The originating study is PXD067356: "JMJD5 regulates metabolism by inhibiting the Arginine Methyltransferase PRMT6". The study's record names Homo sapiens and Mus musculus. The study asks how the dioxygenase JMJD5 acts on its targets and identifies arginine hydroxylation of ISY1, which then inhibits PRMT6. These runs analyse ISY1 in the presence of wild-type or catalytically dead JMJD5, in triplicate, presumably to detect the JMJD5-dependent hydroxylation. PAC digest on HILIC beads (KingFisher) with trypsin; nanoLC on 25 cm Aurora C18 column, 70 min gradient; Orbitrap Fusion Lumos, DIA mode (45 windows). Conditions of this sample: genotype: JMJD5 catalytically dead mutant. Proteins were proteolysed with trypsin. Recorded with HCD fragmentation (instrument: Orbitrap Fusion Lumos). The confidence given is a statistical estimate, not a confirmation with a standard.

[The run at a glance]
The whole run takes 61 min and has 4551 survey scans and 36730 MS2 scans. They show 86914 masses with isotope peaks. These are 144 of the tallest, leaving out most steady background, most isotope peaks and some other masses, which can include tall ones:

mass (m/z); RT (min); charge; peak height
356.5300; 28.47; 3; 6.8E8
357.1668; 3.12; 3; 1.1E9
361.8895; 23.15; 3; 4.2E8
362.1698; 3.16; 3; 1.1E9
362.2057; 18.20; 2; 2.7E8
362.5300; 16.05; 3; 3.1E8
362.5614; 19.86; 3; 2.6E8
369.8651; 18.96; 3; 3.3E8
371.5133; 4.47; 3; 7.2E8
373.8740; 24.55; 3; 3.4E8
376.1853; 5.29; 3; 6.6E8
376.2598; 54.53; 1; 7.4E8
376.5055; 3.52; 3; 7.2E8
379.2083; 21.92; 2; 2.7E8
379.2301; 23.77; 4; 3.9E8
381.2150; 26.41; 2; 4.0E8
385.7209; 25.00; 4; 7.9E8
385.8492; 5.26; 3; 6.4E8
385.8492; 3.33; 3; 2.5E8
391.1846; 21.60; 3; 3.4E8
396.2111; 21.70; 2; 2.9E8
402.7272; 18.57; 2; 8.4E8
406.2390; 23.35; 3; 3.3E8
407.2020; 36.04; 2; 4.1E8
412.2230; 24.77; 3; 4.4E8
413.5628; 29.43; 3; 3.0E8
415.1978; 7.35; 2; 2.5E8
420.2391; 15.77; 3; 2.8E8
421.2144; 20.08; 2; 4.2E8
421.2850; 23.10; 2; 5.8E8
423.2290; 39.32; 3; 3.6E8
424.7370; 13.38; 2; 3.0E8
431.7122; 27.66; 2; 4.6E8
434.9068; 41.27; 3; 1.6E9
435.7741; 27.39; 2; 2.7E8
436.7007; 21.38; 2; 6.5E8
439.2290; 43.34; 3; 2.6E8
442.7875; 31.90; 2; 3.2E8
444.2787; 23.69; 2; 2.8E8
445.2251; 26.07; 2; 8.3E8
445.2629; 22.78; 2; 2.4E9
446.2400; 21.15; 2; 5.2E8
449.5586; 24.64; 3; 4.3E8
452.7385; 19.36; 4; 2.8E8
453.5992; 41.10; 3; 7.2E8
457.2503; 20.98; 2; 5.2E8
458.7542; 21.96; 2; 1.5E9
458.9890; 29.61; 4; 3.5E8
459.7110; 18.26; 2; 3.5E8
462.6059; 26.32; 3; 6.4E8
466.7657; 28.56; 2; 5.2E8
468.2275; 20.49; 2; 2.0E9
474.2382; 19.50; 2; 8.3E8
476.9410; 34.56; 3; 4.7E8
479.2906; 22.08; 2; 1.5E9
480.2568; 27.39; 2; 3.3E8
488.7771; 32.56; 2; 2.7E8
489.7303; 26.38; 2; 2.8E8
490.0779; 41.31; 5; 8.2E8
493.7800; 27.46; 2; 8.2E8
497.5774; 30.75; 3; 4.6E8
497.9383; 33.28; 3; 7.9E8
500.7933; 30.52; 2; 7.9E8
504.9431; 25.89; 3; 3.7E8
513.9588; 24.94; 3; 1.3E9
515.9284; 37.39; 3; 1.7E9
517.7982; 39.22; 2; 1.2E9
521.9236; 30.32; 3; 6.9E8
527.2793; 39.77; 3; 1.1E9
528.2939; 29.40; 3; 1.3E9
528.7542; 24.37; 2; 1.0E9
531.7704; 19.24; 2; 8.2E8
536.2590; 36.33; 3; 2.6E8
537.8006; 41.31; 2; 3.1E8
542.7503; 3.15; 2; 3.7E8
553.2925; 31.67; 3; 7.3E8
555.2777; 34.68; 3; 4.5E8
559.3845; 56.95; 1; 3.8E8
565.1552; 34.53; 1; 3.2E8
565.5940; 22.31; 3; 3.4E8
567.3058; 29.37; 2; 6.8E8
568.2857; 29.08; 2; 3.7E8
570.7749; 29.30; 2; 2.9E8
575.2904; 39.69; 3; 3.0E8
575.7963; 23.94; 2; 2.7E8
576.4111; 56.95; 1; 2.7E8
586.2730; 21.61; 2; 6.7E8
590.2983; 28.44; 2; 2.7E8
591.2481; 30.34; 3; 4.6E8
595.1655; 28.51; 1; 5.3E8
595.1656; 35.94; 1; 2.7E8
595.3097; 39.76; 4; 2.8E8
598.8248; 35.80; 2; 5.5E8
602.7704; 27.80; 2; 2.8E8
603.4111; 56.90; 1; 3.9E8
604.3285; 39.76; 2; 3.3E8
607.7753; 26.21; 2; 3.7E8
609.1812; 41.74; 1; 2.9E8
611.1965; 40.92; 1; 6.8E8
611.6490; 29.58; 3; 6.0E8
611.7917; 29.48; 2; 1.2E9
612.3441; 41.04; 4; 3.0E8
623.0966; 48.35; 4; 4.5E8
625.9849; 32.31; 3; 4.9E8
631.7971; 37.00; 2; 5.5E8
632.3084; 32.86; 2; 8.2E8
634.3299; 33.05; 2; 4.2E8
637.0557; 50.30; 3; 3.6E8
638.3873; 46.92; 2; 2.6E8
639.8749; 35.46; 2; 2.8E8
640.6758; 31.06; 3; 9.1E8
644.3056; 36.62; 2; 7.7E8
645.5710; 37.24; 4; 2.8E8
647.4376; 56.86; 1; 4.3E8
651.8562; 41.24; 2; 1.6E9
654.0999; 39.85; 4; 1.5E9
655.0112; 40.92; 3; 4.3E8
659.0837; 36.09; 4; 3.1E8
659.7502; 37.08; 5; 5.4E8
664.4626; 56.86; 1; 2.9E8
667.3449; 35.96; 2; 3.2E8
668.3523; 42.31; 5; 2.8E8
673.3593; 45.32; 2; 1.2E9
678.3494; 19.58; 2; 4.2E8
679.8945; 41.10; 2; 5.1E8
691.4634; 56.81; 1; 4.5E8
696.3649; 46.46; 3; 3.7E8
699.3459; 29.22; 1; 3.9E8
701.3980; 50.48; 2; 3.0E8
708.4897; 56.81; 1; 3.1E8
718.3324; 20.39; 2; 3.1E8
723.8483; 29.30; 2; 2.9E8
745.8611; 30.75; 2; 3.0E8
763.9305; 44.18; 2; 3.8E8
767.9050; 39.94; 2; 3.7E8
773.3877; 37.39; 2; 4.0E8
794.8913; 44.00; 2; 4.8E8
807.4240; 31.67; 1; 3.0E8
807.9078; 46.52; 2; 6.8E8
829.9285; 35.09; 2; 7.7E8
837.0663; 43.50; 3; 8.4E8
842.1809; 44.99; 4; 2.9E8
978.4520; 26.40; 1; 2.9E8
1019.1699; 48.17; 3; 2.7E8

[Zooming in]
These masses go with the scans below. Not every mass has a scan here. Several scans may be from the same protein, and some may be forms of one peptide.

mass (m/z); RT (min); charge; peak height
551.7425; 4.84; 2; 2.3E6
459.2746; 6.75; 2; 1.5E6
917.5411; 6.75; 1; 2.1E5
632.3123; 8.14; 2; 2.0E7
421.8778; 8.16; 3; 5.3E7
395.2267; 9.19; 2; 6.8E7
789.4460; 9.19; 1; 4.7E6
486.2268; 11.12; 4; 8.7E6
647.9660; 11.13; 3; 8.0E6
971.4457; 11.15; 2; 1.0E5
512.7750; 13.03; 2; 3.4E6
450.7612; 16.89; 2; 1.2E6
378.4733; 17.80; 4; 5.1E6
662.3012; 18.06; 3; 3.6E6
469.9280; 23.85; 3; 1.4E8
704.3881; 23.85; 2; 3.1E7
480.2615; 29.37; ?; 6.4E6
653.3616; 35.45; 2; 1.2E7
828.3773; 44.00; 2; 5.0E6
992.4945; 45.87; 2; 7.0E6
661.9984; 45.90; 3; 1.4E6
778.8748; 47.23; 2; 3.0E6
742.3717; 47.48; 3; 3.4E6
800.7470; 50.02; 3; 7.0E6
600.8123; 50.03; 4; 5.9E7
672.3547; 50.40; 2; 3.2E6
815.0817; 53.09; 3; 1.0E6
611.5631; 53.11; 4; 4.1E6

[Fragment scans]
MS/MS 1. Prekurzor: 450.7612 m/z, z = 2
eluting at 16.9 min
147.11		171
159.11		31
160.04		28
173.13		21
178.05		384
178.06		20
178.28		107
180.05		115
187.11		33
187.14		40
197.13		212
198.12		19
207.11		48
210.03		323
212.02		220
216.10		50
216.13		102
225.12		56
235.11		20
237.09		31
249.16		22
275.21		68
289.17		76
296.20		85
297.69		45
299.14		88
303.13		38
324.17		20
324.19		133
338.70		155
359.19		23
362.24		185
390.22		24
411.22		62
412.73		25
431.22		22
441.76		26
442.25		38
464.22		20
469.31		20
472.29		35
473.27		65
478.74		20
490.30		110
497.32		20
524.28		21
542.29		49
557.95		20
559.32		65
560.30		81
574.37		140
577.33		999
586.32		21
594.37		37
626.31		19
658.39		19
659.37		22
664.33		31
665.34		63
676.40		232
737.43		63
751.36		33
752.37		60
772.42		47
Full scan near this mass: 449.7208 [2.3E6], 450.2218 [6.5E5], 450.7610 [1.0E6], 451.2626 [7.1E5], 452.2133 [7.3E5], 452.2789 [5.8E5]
Fragment assignments:
- y1, 147.11
- VS-28 internal, 159.11
- VS internal, 187.11
- a2, 197.13
- SK-18 internal, 198.12
- b2-18, 207.11
- SQ internal, 216.10
- SK internal, 216.13
- b2, 225.12
- y2, 275.21
- y5^2+, 289.17
- a3, 296.20
- SQS internal, 303.13
- b3, 324.19
- y6^2+, 338.70
- y3, 362.24
- b4, 411.22
- SQSK internal, 431.22
- precursor-18^2+, 441.76
- precursor-17^2+, 442.25
- y4-18, 472.29
- y4-17, 473.27
- y4, 490.30
- y5-18, 559.32
- y5-17, 560.30
- y5, 577.33
- b6, 626.31
- y6-18, 658.39
- y6-17, 659.37
- y6, 676.40
Likeliest peptide: [Gln->pyro-Glu]-QLVSQSKK
Estimated confidence: 0.99

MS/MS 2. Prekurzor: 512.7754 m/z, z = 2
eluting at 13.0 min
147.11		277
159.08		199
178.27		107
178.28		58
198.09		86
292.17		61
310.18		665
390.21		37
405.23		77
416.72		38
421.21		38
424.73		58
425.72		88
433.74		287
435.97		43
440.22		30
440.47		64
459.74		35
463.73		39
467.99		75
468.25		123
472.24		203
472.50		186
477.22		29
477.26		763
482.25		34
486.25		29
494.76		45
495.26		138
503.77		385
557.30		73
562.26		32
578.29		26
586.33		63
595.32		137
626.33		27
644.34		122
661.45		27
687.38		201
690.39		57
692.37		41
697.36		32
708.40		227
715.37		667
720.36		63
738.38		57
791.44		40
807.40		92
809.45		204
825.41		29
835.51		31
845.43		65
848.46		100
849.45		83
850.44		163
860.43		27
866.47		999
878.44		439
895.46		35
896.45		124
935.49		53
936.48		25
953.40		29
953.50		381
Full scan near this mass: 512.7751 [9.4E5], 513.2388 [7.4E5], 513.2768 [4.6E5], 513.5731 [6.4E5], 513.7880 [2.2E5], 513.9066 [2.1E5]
Fragment assignments:
- y1, 147.11
- b2, 159.08
- b3-18, 198.09
- y2-18, 292.17
- y2, 310.18
- y6^2+, 405.23
- y3-18, 421.21
- y7-18^2+, 424.73
- y7^2+, 433.74
- y8-18^2+, 468.25
- y8^2+, 477.26
- precursor-18^2+, 503.77
- y4-17, 578.29
- b6, 586.33
- y4, 595.32
- a7, 687.38
- y5-18, 690.39
- b7-18, 697.36
- y5, 708.40
- b7, 715.37
- y6-18, 791.44
- y6, 809.45
- y7-18, 848.46
- y7-17, 849.45
- a8, 850.44
- b8-18, 860.43
- y7, 866.47
- b8, 878.44
- y8-18, 935.49
- y8-17, 936.48
- y8, 953.50
Likeliest peptide: ASGTLREYK
Estimated confidence: 0.99

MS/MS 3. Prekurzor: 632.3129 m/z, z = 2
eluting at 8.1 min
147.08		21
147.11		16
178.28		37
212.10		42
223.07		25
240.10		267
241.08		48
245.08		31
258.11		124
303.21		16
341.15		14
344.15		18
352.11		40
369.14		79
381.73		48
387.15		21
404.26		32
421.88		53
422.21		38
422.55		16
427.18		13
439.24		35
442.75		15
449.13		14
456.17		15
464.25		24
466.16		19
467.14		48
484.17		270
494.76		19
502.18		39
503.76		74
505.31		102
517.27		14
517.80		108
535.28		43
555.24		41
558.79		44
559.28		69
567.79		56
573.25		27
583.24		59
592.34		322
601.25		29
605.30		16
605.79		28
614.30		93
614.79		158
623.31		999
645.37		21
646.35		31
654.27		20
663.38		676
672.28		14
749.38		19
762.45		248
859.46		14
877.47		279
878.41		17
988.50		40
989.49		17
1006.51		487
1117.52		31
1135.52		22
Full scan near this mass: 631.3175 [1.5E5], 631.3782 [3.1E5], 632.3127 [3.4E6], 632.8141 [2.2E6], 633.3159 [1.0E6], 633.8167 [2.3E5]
Fragment assignments:
- y1, 147.11
- b2-18, 240.10
- b2-17, 241.08
- ED internal, 245.08
- b2, 258.11
- y2, 303.21
- EDV internal, 344.15
- b3-18, 369.14
- y7^2+, 381.73
- b3, 387.15
- y3, 404.26
- y8^2+, 439.24
- b4-18, 484.17
- y9-18^2+, 494.76
- b4, 502.18
- y9^2+, 503.76
- y4, 505.31
- y10-18^2+, 558.79
- y10-17^2+, 559.28
- y10^2+, 567.79
- a5, 573.25
- b5-18, 583.24
- y5, 592.34
- b5, 601.25
- precursor-18^2+, 623.31
- y6-18, 645.37
- y6-17, 646.35
- b6-18, 654.27
- y6, 663.38
- b6, 672.28
- y7, 762.45
- y8-18, 859.46
- y8, 877.47
- y9-18, 988.50
- y9-17, 989.49
- y9, 1006.51
- b10, 1117.52
Likeliest peptide: EQEDVASTTRK
Estimated confidence: 0.99

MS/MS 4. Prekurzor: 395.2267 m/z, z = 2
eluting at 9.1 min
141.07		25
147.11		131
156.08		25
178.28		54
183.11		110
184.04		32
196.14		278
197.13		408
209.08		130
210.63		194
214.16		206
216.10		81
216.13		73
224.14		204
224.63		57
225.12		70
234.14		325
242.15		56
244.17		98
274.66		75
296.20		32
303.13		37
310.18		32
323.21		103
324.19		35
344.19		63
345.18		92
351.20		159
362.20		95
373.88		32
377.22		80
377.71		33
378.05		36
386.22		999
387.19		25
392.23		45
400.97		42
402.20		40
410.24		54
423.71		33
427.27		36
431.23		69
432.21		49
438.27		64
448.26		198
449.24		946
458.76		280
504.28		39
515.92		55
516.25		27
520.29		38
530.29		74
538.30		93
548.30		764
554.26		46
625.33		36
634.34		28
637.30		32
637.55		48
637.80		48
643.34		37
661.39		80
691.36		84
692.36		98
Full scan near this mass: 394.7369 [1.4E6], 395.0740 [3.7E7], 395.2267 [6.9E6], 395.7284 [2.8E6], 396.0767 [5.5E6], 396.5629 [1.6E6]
Fragment assignments:
- y1, 147.11
- a2, 214.16
- SQ internal, 216.10
- y2-18, 216.13
- b2-18, 224.14
- y4^2+, 225.12
- y2, 234.14
- b2, 242.15
- y5^2+, 274.66
- SQS internal, 303.13
- b3-18, 323.21
- b3-17, 324.19
- y3-18, 344.19
- y3-17, 345.18
- y3, 362.20
- precursor-18^2+, 386.22
- VSQS internal, 402.20
- b4-18, 410.24
- y4-18, 431.23
- y4-17, 432.21
- y4, 449.24
- y5-18, 530.29
- b5-18, 538.30
- y5, 548.30
- b6-18, 625.33
- b6, 643.34
- y6, 661.39
Likeliest peptide: QLVSQSK
Estimated confidence: 0.99

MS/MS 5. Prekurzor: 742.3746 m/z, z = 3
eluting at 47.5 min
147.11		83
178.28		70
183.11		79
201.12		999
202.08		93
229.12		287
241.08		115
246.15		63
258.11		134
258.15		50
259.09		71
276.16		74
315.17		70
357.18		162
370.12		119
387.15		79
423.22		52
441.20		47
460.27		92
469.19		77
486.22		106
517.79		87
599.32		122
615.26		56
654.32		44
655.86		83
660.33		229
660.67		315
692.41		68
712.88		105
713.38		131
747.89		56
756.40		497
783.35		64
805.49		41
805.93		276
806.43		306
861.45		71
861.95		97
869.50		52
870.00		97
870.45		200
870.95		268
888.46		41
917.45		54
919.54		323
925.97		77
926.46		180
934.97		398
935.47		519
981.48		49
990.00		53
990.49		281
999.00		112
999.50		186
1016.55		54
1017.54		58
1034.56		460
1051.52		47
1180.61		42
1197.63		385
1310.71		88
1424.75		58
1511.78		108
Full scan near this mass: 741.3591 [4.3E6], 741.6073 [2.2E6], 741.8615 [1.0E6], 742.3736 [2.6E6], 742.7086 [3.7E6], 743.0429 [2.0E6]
Fragment assignments:
- y1, 147.11
- a2, 201.12
- SN internal, 202.08
- b2, 229.12
- EE-18 internal, 241.08
- QE internal, 258.11
- y2-18, 258.15
- EE internal, 259.09
- y2, 276.16
- SNL internal, 315.17
- b3, 357.18
- QEE internal, 387.15
- y3, 423.22
- y7^2+, 460.27
- b4-17, 469.19
- b4, 486.22
- y8^2+, 517.79
- y9^2+, 599.32
- b5, 615.26
- y10^2+, 655.86
- y5, 692.41
- y11^2+, 712.88
- y11^2+ isotope, 713.38
- y12-17^2+, 747.89
- y12^2+, 756.40
- b7-18, 783.35
- y6, 805.49
- y13^2+, 805.93
- y13^2+ isotope, 806.43
- y14-18^2+, 861.45
- y14-17^2+, 861.95
- y14^2+, 870.45
- y14^2+ isotope, 870.95
- y7, 919.54
- y15-18^2+, 925.97
- y15-17^2+, 926.46
- y15^2+, 934.97
- y15^2+ isotope, 935.47
- y16-18^2+, 990.00
- y16-17^2+, 990.49
- y16^2+, 999.00
- y16^2+ isotope, 999.50
- y8-18, 1016.55
- y8-17, 1017.54
- y8, 1034.56
- y9-17, 1180.61
- y9, 1197.63
- y10, 1310.71
- y11, 1424.75
- y12, 1511.78
Likeliest peptide: DLQEEVSNLYN[Deamidated]NIRLFEK
Estimated confidence: 0.99

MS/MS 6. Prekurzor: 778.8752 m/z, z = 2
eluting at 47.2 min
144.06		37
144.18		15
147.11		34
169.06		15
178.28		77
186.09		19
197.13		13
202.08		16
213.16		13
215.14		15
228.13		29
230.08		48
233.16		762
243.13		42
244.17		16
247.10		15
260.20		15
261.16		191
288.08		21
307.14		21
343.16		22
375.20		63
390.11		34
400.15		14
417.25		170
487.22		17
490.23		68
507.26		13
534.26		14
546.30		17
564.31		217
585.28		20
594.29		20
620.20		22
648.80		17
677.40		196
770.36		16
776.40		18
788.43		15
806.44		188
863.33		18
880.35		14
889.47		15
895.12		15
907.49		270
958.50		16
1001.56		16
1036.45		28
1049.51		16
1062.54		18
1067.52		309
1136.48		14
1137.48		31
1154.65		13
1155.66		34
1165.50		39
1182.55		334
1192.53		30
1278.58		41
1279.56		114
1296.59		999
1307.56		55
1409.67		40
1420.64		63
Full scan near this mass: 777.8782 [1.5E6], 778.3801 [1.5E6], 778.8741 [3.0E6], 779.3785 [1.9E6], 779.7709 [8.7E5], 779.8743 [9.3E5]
Fragment assignments:
- ND-28 internal, 202.08
- IN internal, 228.13
- ND internal, 230.08
- a2, 233.16
- y2-18, 243.13
- b2, 261.16
- IND internal, 343.16
- b3, 375.20
- NDC[Carbamidomethyl] internal, 390.11
- y3, 417.25
- b4, 490.23
- y8^2+, 534.26
- y4-18, 546.30
- y4, 564.31
- y5, 677.40
- precursor-17^2+, 770.36
- y6-18, 788.43
- y6, 806.44
- b7-17, 863.33
- b7, 880.35
- y7-18, 889.47
- y7, 907.49
- y8-18, 1049.51
- y8, 1067.52
- y9, 1182.55
- y11, 1409.67
Likeliest peptide: FINDC[Carbamidomethyl]TELFREL
Estimated confidence: 0.99

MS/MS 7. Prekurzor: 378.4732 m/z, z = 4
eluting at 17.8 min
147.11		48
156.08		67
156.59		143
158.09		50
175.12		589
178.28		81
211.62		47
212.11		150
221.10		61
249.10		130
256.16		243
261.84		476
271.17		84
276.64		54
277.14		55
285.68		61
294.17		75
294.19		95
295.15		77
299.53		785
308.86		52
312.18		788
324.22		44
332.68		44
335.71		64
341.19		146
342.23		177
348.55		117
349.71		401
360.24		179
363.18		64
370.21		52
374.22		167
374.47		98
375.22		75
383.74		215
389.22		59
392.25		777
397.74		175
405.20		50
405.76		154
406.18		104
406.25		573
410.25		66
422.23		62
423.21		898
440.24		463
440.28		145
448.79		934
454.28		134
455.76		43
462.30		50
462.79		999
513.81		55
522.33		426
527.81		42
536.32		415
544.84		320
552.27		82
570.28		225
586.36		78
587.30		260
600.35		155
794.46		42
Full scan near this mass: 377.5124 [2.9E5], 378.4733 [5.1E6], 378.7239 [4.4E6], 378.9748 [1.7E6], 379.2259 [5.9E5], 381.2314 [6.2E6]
Fragment assignments:
- y2^2+, 156.59
- y1-17, 158.09
- y1, 175.12
- y3-17^2+, 212.11
- b6^3+, 271.17
- b4^2+, 285.68
- y2-18, 294.17
- y2-17, 295.15
- b7^3+, 308.86
- y2, 312.18
- b5-17^2+, 341.19
- b5^2+, 349.71
- precursor-17^4+, 374.22
- precursor-17^4+ isotope, 374.47
- b6-17^2+, 397.74
- b6^2+, 406.25
- y3-18, 422.23
- y3-17, 423.21
- y3, 440.24
- b7-17^2+, 454.28
- b7^2+, 462.79
- b8-17^2+, 527.81
- b8^2+, 536.32
- y4-17, 570.28
- y4, 587.30
- b9^2+, 600.35
- b6-17, 794.46
Likeliest peptide: KRERQILFQHR
Estimated confidence: 0.99

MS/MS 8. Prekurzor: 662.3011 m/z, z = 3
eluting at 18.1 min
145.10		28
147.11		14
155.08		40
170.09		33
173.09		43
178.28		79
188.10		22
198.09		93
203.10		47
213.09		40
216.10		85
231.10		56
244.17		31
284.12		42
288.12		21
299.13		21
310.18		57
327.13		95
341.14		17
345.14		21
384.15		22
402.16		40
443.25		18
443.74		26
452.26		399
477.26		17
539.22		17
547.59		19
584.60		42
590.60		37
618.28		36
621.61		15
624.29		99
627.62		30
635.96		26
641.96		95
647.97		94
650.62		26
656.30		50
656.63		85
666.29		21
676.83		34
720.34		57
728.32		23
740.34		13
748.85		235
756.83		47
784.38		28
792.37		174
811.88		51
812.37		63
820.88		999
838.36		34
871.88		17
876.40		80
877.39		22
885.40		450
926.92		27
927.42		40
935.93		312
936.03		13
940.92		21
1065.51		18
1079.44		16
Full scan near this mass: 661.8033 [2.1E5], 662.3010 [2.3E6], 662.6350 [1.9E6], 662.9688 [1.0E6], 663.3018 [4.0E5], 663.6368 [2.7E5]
Fragment assignments:
- y1, 147.11
- a2, 188.10
- b2-18, 198.09
- TE-28 internal, 203.10
- TE-18 internal, 213.09
- b2, 216.10
- TE internal, 231.10
- TEG internal, 288.12
- y2, 310.18
- b3-18, 327.13
- b3, 345.14
- b4-18, 384.15
- b4, 402.16
- y17^3+, 547.59
- y18^3+, 590.60
- y19^3+, 624.29
- precursor-18^3+, 656.30
- precursor-17^3+, 656.63
- y13^2+, 676.83
- y14^2+, 720.34
- y15-17^2+, 740.34
- y15^2+, 748.85
- y16^2+, 792.37
- y17-18^2+, 811.88
- y17-17^2+, 812.37
- y17^2+, 820.88
- b18^2+, 838.36
- y18-18^2+, 876.40
- y18^2+, 885.40
- y19-18^2+, 926.92
- y19-18^2+ isotope, 927.42
- y19^2+, 935.93
- y11, 1065.51
Likeliest peptide: [Carbamyl]-ATEGSGSMRGGGGGNAREYK
Estimated confidence: 0.75

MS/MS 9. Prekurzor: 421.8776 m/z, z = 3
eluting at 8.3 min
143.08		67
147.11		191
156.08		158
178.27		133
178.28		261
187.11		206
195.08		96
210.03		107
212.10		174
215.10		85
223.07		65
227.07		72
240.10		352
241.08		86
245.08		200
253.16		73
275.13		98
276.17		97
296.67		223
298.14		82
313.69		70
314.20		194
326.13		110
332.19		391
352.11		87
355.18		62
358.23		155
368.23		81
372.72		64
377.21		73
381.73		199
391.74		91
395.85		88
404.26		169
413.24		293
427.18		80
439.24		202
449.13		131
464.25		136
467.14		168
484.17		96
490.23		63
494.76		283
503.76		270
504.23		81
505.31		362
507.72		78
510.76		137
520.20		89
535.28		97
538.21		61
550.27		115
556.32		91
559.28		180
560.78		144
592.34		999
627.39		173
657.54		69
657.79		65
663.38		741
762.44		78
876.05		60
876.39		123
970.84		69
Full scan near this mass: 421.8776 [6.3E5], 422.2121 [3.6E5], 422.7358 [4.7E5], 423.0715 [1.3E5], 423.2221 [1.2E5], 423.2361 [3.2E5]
Same neutral mass as scan 3, in a different charge state and at about the same time. Recurring here: that scan's y3, y4, y5, y6, y7, y7^2+, y8^2+ and y9^2+.
Fragment assignments:
- y1, 147.11
- DV-28 internal, 187.11
- DV internal, 215.10
- ED-18 internal, 227.07
- b2-18, 240.10
- b2-17, 241.08
- ED internal, 245.08
- y4^2+, 253.16
- y5^2+, 296.67
- y6^2+, 332.19
- y7-18^2+, 372.72
- y7^2+, 381.73
- y3, 404.26
- y8^2+, 439.24
- b4-18, 484.17
- y9-18^2+, 494.76
- y9^2+, 503.76
- y4, 505.31
- y10-17^2+, 559.28
- y5, 592.34
- y6, 663.38
- y7, 762.44
Likeliest peptide: EQEDVASTTRK
Estimated confidence: 0.99

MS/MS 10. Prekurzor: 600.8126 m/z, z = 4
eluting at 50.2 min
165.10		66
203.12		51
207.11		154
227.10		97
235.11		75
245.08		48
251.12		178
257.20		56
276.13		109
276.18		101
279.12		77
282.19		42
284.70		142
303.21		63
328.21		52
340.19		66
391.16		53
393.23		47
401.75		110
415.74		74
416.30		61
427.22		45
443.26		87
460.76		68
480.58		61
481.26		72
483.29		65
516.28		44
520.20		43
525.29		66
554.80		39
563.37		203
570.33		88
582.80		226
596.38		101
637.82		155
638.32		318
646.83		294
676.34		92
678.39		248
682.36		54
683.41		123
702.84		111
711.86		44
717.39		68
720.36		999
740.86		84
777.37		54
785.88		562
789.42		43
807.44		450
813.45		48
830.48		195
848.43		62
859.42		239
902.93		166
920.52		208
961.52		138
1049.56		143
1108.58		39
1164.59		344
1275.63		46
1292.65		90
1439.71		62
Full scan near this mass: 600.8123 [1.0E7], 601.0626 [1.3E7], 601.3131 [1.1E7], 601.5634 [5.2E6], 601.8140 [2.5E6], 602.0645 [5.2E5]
Fragment assignments:
- SF-28 internal, 207.11
- PE internal, 227.10
- SF internal, 235.11
- DE internal, 245.08
- FM-28 internal, 251.12
- b2, 257.20
- FQ internal, 276.13
- FM internal, 279.12
- y4^2+, 282.19
- y2, 303.21
- PEI internal, 340.19
- FQD internal, 391.16
- b7^2+, 415.74
- y3, 416.30
- PEIS internal, 427.22
- y7^2+, 460.76
- y11^3+, 480.58
- b8^2+, 481.26
- b4, 483.29
- y8-18^2+, 516.28
- FQDE internal, 520.20
- y8^2+, 525.29
- b9^2+, 554.80
- y4, 563.37
- y9^2+, 582.80
- b5, 596.38
- y10-18^2+, 637.82
- y10-17^2+, 638.32
- y10^2+, 646.83
- b11^2+, 676.34
- y5, 678.39
- b6, 683.41
- y11^2+, 720.36
- b12^2+, 740.86
- y12-17^2+, 777.37
- y12^2+, 785.88
- y6-18, 789.42
- y6, 807.44
- b7-17, 813.45
- b7, 830.48
- y13^2+, 859.42
- y14^2+, 902.93
- y7, 920.52
- b8, 961.52
- y8, 1049.56
- b9, 1108.58
- y9, 1164.59
- y10-17, 1275.63
- y10, 1292.65
- y11, 1439.71
Likeliest peptide: KKPEISFMFQDEIEDFLRK
Estimated confidence: 0.99

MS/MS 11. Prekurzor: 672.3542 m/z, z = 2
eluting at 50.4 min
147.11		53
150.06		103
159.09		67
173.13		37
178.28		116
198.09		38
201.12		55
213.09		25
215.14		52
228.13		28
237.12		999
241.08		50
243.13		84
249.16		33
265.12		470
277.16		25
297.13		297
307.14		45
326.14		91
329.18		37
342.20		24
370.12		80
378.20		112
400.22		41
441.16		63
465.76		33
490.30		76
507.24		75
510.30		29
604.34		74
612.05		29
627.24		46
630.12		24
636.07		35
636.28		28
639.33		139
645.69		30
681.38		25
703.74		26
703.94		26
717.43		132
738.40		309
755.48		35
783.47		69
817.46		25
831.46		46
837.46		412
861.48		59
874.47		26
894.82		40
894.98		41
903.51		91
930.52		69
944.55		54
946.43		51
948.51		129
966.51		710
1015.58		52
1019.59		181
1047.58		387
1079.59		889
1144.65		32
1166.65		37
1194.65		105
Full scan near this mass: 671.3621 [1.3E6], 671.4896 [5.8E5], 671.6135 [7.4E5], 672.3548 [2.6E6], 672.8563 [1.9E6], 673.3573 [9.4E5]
Fragment assignments:
- y1, 150.06
- LE-28 internal, 215.14
- a2, 237.12
- LE internal, 243.13
- YL-28 internal, 249.16
- b2, 265.12
- YL internal, 277.16
- y2, 297.13
- LEV internal, 342.20
- b3, 378.20
- b8-18^2+, 465.76
- b4, 507.24
- y5, 639.33
- y6, 738.40
- y7, 837.46
- b7, 861.48
- b8, 948.51
- y8, 966.51
- a9, 1019.59
- b9, 1047.58
- y9, 1079.59
- a10, 1166.65
- b10, 1194.65
Likeliest peptide: TYLEVVRSVFM
Estimated confidence: 0.99

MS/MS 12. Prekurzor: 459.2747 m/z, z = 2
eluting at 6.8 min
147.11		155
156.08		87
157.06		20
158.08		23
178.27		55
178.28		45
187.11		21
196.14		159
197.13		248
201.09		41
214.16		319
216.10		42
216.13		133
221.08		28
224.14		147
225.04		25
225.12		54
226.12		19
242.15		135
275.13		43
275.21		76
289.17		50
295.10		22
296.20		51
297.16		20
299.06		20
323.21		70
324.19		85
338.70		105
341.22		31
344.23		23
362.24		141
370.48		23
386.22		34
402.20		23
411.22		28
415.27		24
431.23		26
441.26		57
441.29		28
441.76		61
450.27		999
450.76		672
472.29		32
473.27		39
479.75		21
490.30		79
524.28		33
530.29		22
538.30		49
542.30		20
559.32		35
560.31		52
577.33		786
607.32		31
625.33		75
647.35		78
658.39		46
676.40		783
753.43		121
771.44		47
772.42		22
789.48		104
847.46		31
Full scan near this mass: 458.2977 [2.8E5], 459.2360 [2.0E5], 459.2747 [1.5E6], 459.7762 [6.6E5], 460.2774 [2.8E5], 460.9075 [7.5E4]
Relative to scan 1, this peptide measures about 17.03 Da heavier. The peaks in common include scan 1's y1, y2, y3, y4, y5, y5^2+, y6 and y6^2+. Moved by the same mass: that scan's b2 to 242.15, b3 to 341.22.
Fragment assignments:
- y1, 147.11
- VS internal, 187.11
- a2, 214.16
- SQ internal, 216.10
- SK internal, 216.13
- b2-18, 224.14
- b2-17, 225.12
- b2, 242.15
- y2, 275.21
- y5^2+, 289.17
- b3-18, 323.21
- b3-17, 324.19
- y6^2+, 338.70
- b3, 341.22
- y3-18, 344.23
- y3, 362.24
- b7^2+, 386.22
- VSQS internal, 402.20
- b4-17, 411.22
- SQSK internal, 431.23
- precursor-18^2+, 450.27
- precursor-17^2+, 450.76
- y4-18, 472.29
- y4-17, 473.27
- y4, 490.30
- b5-18, 538.30
- y5-18, 559.32
- y5-17, 560.31
- y5, 577.33
- b6-18, 625.33
- y6-18, 658.39
- y6, 676.40
- b7-18, 753.43
- b7, 771.44
- y7, 789.48
Likeliest peptide: QLVSQSKK
Estimated confidence: 0.99

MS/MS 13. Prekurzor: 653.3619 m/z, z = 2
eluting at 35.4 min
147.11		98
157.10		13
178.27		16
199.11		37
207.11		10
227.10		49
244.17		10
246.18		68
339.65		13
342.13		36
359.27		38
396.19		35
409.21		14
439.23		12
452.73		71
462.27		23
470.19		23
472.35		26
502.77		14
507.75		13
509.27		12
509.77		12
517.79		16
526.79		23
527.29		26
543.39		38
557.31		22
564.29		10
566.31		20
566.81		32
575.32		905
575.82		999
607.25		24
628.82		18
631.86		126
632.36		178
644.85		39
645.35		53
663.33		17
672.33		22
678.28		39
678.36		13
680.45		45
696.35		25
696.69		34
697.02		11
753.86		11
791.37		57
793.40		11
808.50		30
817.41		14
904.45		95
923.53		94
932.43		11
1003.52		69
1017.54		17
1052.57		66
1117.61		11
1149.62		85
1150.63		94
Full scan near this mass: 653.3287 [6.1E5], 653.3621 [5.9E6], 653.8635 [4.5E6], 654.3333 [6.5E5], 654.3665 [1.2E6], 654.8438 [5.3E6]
Fragment assignments:
- y1, 147.11
- b1, 157.10
- PE-28 internal, 199.11
- PE internal, 227.10
- y2, 246.18
- PED internal, 342.13
- y3, 359.27
- y8^2+, 462.27
- PEDQ internal, 470.19
- y4, 472.35
- y9-18^2+, 517.79
- y9^2+, 526.79
- y9^2+ isotope, 527.29
- y5, 543.39
- y10-18^2+, 566.31
- y10-17^2+, 566.81
- y10^2+, 575.32
- y10^2+ isotope, 575.82
- PEDQH internal, 607.25
- precursor-17^2+, 644.85
- precursor-17^2+ isotope, 645.35
- PEDQHA internal, 678.28
- y6, 680.45
- y7, 808.50
- y8, 923.53
- y9, 1052.57
- y10, 1149.62
- y10 isotope, 1150.63
Likeliest peptide: [Carbamyl]-IPEDQHALLVK
Estimated confidence: 0.90

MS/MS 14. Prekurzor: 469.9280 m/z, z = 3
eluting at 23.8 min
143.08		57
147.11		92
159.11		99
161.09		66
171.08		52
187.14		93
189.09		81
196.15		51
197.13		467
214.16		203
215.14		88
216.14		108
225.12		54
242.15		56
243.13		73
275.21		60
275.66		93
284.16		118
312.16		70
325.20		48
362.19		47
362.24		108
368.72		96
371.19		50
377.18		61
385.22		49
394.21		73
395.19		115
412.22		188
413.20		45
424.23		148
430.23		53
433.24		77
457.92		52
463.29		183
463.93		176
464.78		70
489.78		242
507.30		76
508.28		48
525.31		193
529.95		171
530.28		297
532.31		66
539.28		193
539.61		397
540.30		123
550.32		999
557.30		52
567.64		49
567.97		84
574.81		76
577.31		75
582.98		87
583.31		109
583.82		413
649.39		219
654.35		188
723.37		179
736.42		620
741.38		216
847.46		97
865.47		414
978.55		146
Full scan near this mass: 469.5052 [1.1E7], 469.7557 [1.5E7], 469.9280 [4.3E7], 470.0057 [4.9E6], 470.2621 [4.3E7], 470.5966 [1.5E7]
Fragment assignments:
- y1, 147.11
- ST-28 internal, 161.09
- ST-18 internal, 171.08
- TL-28 internal, 187.14
- ST internal, 189.09
- TL-18 internal, 197.13
- a2, 214.16
- TL internal, 215.14
- SK internal, 216.14
- b2-17, 225.12
- b2, 242.15
- LE internal, 243.13
- y2, 275.21
- y5^2+, 275.66
- b3-17, 312.16
- y6^2+, 325.20
- y3, 362.24
- y7^2+, 368.72
- b4-18, 412.22
- b4-17, 413.20
- y8-18^2+, 424.23
- b4, 430.23
- y8^2+, 433.24
- y4, 463.29
- precursor-18^3+, 463.93
- y9^2+, 489.78
- b5-18, 525.31
- y5-18, 532.31
- y10^2+, 540.30
- y5, 550.32
- y11-18^2+, 574.81
- y11^2+, 583.82
- y6, 649.39
- b6-18, 654.35
- y7, 736.42
- b7-18, 741.38
- y8-18, 847.46
- y8, 865.47
- y9, 978.55
Likeliest peptide: QISTLESVSTSKK
Estimated confidence: 0.99

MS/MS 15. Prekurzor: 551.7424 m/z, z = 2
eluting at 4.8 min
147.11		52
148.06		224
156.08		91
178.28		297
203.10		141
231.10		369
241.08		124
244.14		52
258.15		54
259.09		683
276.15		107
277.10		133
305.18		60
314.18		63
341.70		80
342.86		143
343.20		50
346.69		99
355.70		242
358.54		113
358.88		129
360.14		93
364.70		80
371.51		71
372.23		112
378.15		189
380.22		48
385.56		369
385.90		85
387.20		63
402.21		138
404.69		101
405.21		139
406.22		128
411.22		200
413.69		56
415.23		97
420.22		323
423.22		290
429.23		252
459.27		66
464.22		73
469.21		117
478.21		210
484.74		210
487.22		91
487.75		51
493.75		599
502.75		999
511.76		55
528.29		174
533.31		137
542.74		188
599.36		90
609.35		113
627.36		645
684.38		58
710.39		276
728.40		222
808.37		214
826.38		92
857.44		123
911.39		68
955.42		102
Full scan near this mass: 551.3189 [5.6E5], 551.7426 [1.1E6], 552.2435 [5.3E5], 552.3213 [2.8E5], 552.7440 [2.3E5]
Fragment assignments:
- y1, 148.06
- TE-28 internal, 203.10
- TE internal, 231.10
- b2, 244.14
- y2-18, 259.09
- y2, 277.10
- b6-98^2+, 314.18
- y3-18, 360.14
- b7-98^2+, 364.70
- b3, 372.23
- y3, 378.15
- b7-18^2+, 404.69
- b7^2+, 413.69
- b8-98^2+, 429.23
- b4, 459.27
- b8-18^2+, 469.21
- b8^2+, 478.21
- precursor-98^2+, 502.75
- b5-98, 528.29
- precursor-18^2+, 542.74
- b6-98, 627.36
- b7-98, 728.40
- b7-18, 808.37
- b7, 826.38
- b8-98, 857.44
- b8, 955.42
Likeliest peptide: SRKSS[Phospho]VTEE
Estimated confidence: 0.85
Alternatives: SRKS[Phospho]SVTEE, probability 0.10
These differ only in where the modification sits.

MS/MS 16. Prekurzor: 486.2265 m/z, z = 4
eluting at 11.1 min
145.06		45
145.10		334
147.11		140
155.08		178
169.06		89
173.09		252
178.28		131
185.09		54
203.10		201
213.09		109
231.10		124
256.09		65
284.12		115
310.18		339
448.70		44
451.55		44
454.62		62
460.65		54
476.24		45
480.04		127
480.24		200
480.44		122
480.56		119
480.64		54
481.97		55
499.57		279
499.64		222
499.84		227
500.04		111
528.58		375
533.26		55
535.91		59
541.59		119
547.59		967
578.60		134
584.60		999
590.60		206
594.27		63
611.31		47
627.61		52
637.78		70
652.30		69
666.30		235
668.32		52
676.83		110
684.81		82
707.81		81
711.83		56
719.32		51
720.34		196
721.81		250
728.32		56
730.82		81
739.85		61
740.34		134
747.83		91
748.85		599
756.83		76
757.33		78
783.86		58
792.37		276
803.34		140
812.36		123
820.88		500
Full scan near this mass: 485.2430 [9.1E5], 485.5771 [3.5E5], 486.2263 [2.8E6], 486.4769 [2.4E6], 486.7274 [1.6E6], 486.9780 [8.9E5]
Fragment assignments:
- GS internal, 145.06
- a2, 145.10
- y1, 147.11
- b2-18, 155.08
- b2, 173.09
- TE-28 internal, 203.10
- TE-18 internal, 213.09
- TE internal, 231.10
- b3-18, 284.12
- y2, 310.18
- y13^3+, 451.55
- y9^2+, 476.24
- y14^3+, 480.56
- precursor-17^4+, 481.97
- y15^3+, 499.57
- y16^3+, 528.58
- y11^2+, 533.26
- y17^3+, 547.59
- y18^3+, 590.60
- y12^2+, 611.31
- y13-17^2+, 668.32
- y13^2+, 676.83
- y14-17^2+, 711.83
- y14^2+, 720.34
- y15-18^2+, 739.85
- y15-17^2+, 740.34
- y15^2+, 748.85
- y16-17^2+, 783.86
- y16^2+, 792.37
- y17^2+, 820.88
Likeliest peptide: ATEGSGSMRGGGGGNAREYK
Estimated confidence: 0.99

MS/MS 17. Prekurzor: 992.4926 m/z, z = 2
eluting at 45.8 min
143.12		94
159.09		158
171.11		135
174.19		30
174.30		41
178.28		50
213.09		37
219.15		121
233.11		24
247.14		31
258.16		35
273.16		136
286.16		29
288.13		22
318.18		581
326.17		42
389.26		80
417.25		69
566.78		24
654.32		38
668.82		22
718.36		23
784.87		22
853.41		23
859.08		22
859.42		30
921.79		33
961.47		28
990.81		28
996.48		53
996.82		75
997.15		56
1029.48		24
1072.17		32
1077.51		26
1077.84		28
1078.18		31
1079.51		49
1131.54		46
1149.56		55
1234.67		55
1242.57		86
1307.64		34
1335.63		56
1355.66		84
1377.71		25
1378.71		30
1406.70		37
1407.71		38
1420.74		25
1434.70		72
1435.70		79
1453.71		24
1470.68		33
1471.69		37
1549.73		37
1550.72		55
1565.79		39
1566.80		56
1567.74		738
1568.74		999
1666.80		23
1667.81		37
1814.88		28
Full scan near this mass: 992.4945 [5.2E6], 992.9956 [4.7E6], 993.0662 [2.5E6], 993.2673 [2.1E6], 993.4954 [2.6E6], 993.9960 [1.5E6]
Fragment assignments:
- a2, 143.12
- imm(W), 159.09
- b2, 171.11
- PD internal, 213.09
- VF-28 internal, 219.15
- y2, 233.11
- VF internal, 247.14
- WV-28 internal, 258.16
- WV internal, 286.16
- TW internal, 288.13
- b3, 318.18
- PDI internal, 326.17
- a4, 389.26
- b4, 417.25
- y9, 1079.51
- y10, 1242.57
- y11, 1355.66
- b12, 1377.71
- b12 isotope, 1378.71
- y12, 1470.68
- y12 isotope, 1471.69
- y13-18, 1549.73
- y13-17, 1550.72
- b14, 1565.79
- b14 isotope, 1566.80
- y13, 1567.74
- y13 isotope, 1568.74
- y14, 1666.80
- y14 isotope, 1667.81
Likeliest peptide: AVFVPDIYSRTQSTWVD
Estimated confidence: 0.99

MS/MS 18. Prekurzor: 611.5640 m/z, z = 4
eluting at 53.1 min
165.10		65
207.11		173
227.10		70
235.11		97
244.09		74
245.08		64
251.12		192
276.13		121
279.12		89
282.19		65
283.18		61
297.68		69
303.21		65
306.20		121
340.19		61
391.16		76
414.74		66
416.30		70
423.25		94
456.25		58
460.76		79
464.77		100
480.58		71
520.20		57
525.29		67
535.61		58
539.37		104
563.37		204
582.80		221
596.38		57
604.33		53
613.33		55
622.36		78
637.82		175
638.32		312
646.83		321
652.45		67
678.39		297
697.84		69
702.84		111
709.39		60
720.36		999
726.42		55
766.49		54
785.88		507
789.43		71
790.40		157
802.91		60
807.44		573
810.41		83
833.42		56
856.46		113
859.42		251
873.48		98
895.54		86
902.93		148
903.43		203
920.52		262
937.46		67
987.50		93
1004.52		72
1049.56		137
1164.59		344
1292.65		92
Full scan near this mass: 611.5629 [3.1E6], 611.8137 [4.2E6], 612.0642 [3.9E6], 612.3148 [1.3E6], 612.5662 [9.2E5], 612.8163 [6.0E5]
Against scan 10, the neutral mass is about 43.01 Da heavier. Recurring here: scan 10's y9^2+, y10, y10^2+, y11^2+, y11^3+, y12^2+, y13^2+ and y14^2+. Moved by the same mass, divided by the ion's charge: that scan's b6 to 726.42, b7 to 873.48, b8 to 1004.52, b11^2+ to 697.84.
Fragment assignments:
- SF-28 internal, 207.11
- PE internal, 227.10
- SF internal, 235.11
- QD internal, 244.09
- DE internal, 245.08
- FM-28 internal, 251.12
- FQ internal, 276.13
- FM internal, 279.12
- y4^2+, 282.19
- b2-17, 283.18
- y2, 303.21
- PEI internal, 340.19
- FQD internal, 391.16
- y3, 416.30
- y7^2+, 460.76
- y11^3+, 480.58
- FQDE internal, 520.20
- y8^2+, 525.29
- y4, 563.37
- y9^2+, 582.80
- b5-17, 622.36
- y10-18^2+, 637.82
- y10-17^2+, 638.32
- y10^2+, 646.83
- y5, 678.39
- b11^2+, 697.84
- b6-17, 709.39
- y11^2+, 720.36
- b6, 726.42
- y12^2+, 785.88
- y6-18, 789.43
- y6, 807.44
- b7-17, 856.46
- y13^2+, 859.42
- b7, 873.48
- y14^2+, 902.93
- y14^2+ isotope, 903.43
- y7, 920.52
- b8-17, 987.50
- b8, 1004.52
- y8, 1049.56
- y9, 1164.59
- y10, 1292.65
Likeliest peptide: [Carbamyl]-KKPEISFMFQDEIEDFLRK
Estimated confidence: 0.90

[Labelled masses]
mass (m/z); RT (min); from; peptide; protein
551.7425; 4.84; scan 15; SRKSS[Phospho]VTEE (site uncertain); UFL1
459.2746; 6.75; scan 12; QLVSQSKK; UFL1
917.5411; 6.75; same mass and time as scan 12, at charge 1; QLVSQSKK; UFL1
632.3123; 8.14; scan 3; EQEDVASTTRK; UFL1
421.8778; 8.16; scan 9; EQEDVASTTRK; UFL1
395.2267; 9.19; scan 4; QLVSQSK; UFL1
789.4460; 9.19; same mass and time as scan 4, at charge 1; QLVSQSK; UFL1
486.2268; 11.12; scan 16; ATEGSGSMRGGGGGNAREYK; UFL1
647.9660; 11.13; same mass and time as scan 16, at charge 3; ATEGSGSMRGGGGGNAREYK; UFL1
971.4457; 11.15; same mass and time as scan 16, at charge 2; ATEGSGSMRGGGGGNAREYK; UFL1
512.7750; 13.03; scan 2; ASGTLREYK; RPL18A
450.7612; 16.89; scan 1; [Gln->pyro-Glu]-QLVSQSKK; UFL1
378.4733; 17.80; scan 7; KRERQILFQHR; UFL1
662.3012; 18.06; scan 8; [Carbamyl]-ATEGSGSMRGGGGGNAREYK (uncertain); UFL1, if the peptide is right
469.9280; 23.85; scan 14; QISTLESVSTSKK; UFL1
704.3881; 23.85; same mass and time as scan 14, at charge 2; QISTLESVSTSKK; UFL1
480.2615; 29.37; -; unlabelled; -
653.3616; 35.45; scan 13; [Carbamyl]-IPEDQHALLVK; UFL1
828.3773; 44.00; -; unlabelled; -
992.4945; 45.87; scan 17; AVFVPDIYSRTQSTWVD; UFL1
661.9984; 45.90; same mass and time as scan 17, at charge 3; AVFVPDIYSRTQSTWVD; UFL1
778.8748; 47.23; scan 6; FINDC[Carbamidomethyl]TELFREL; UFL1
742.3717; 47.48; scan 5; DLQEEVSNLYN[Deamidated]NIRLFEK; UFL1
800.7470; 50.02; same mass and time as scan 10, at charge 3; KKPEISFMFQDEIEDFLRK; UFL1
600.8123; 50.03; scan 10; KKPEISFMFQDEIEDFLRK; UFL1
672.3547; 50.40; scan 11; TYLEVVRSVFM; UFL1
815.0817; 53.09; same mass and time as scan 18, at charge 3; [Carbamyl]-KKPEISFMFQDEIEDFLRK; UFL1
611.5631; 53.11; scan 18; [Carbamyl]-KKPEISFMFQDEIEDFLRK; UFL1

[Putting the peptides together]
- Scans 1, 3, 4, 5, 6, 7, 9, 10, 11, 12, 13, 14, 15, 16, 17 and 18: 13 peptides of E3 UFM1-protein ligase 1 (UFL1, O94874). These scans cover residues 242-258, 368-379, 403-415, 425-444, 470-488, 512-522, 539-556, 659-669, 720-730, 738-745, 760-770 and 786-794 of its 794 residues. Scan 8 may belong here too.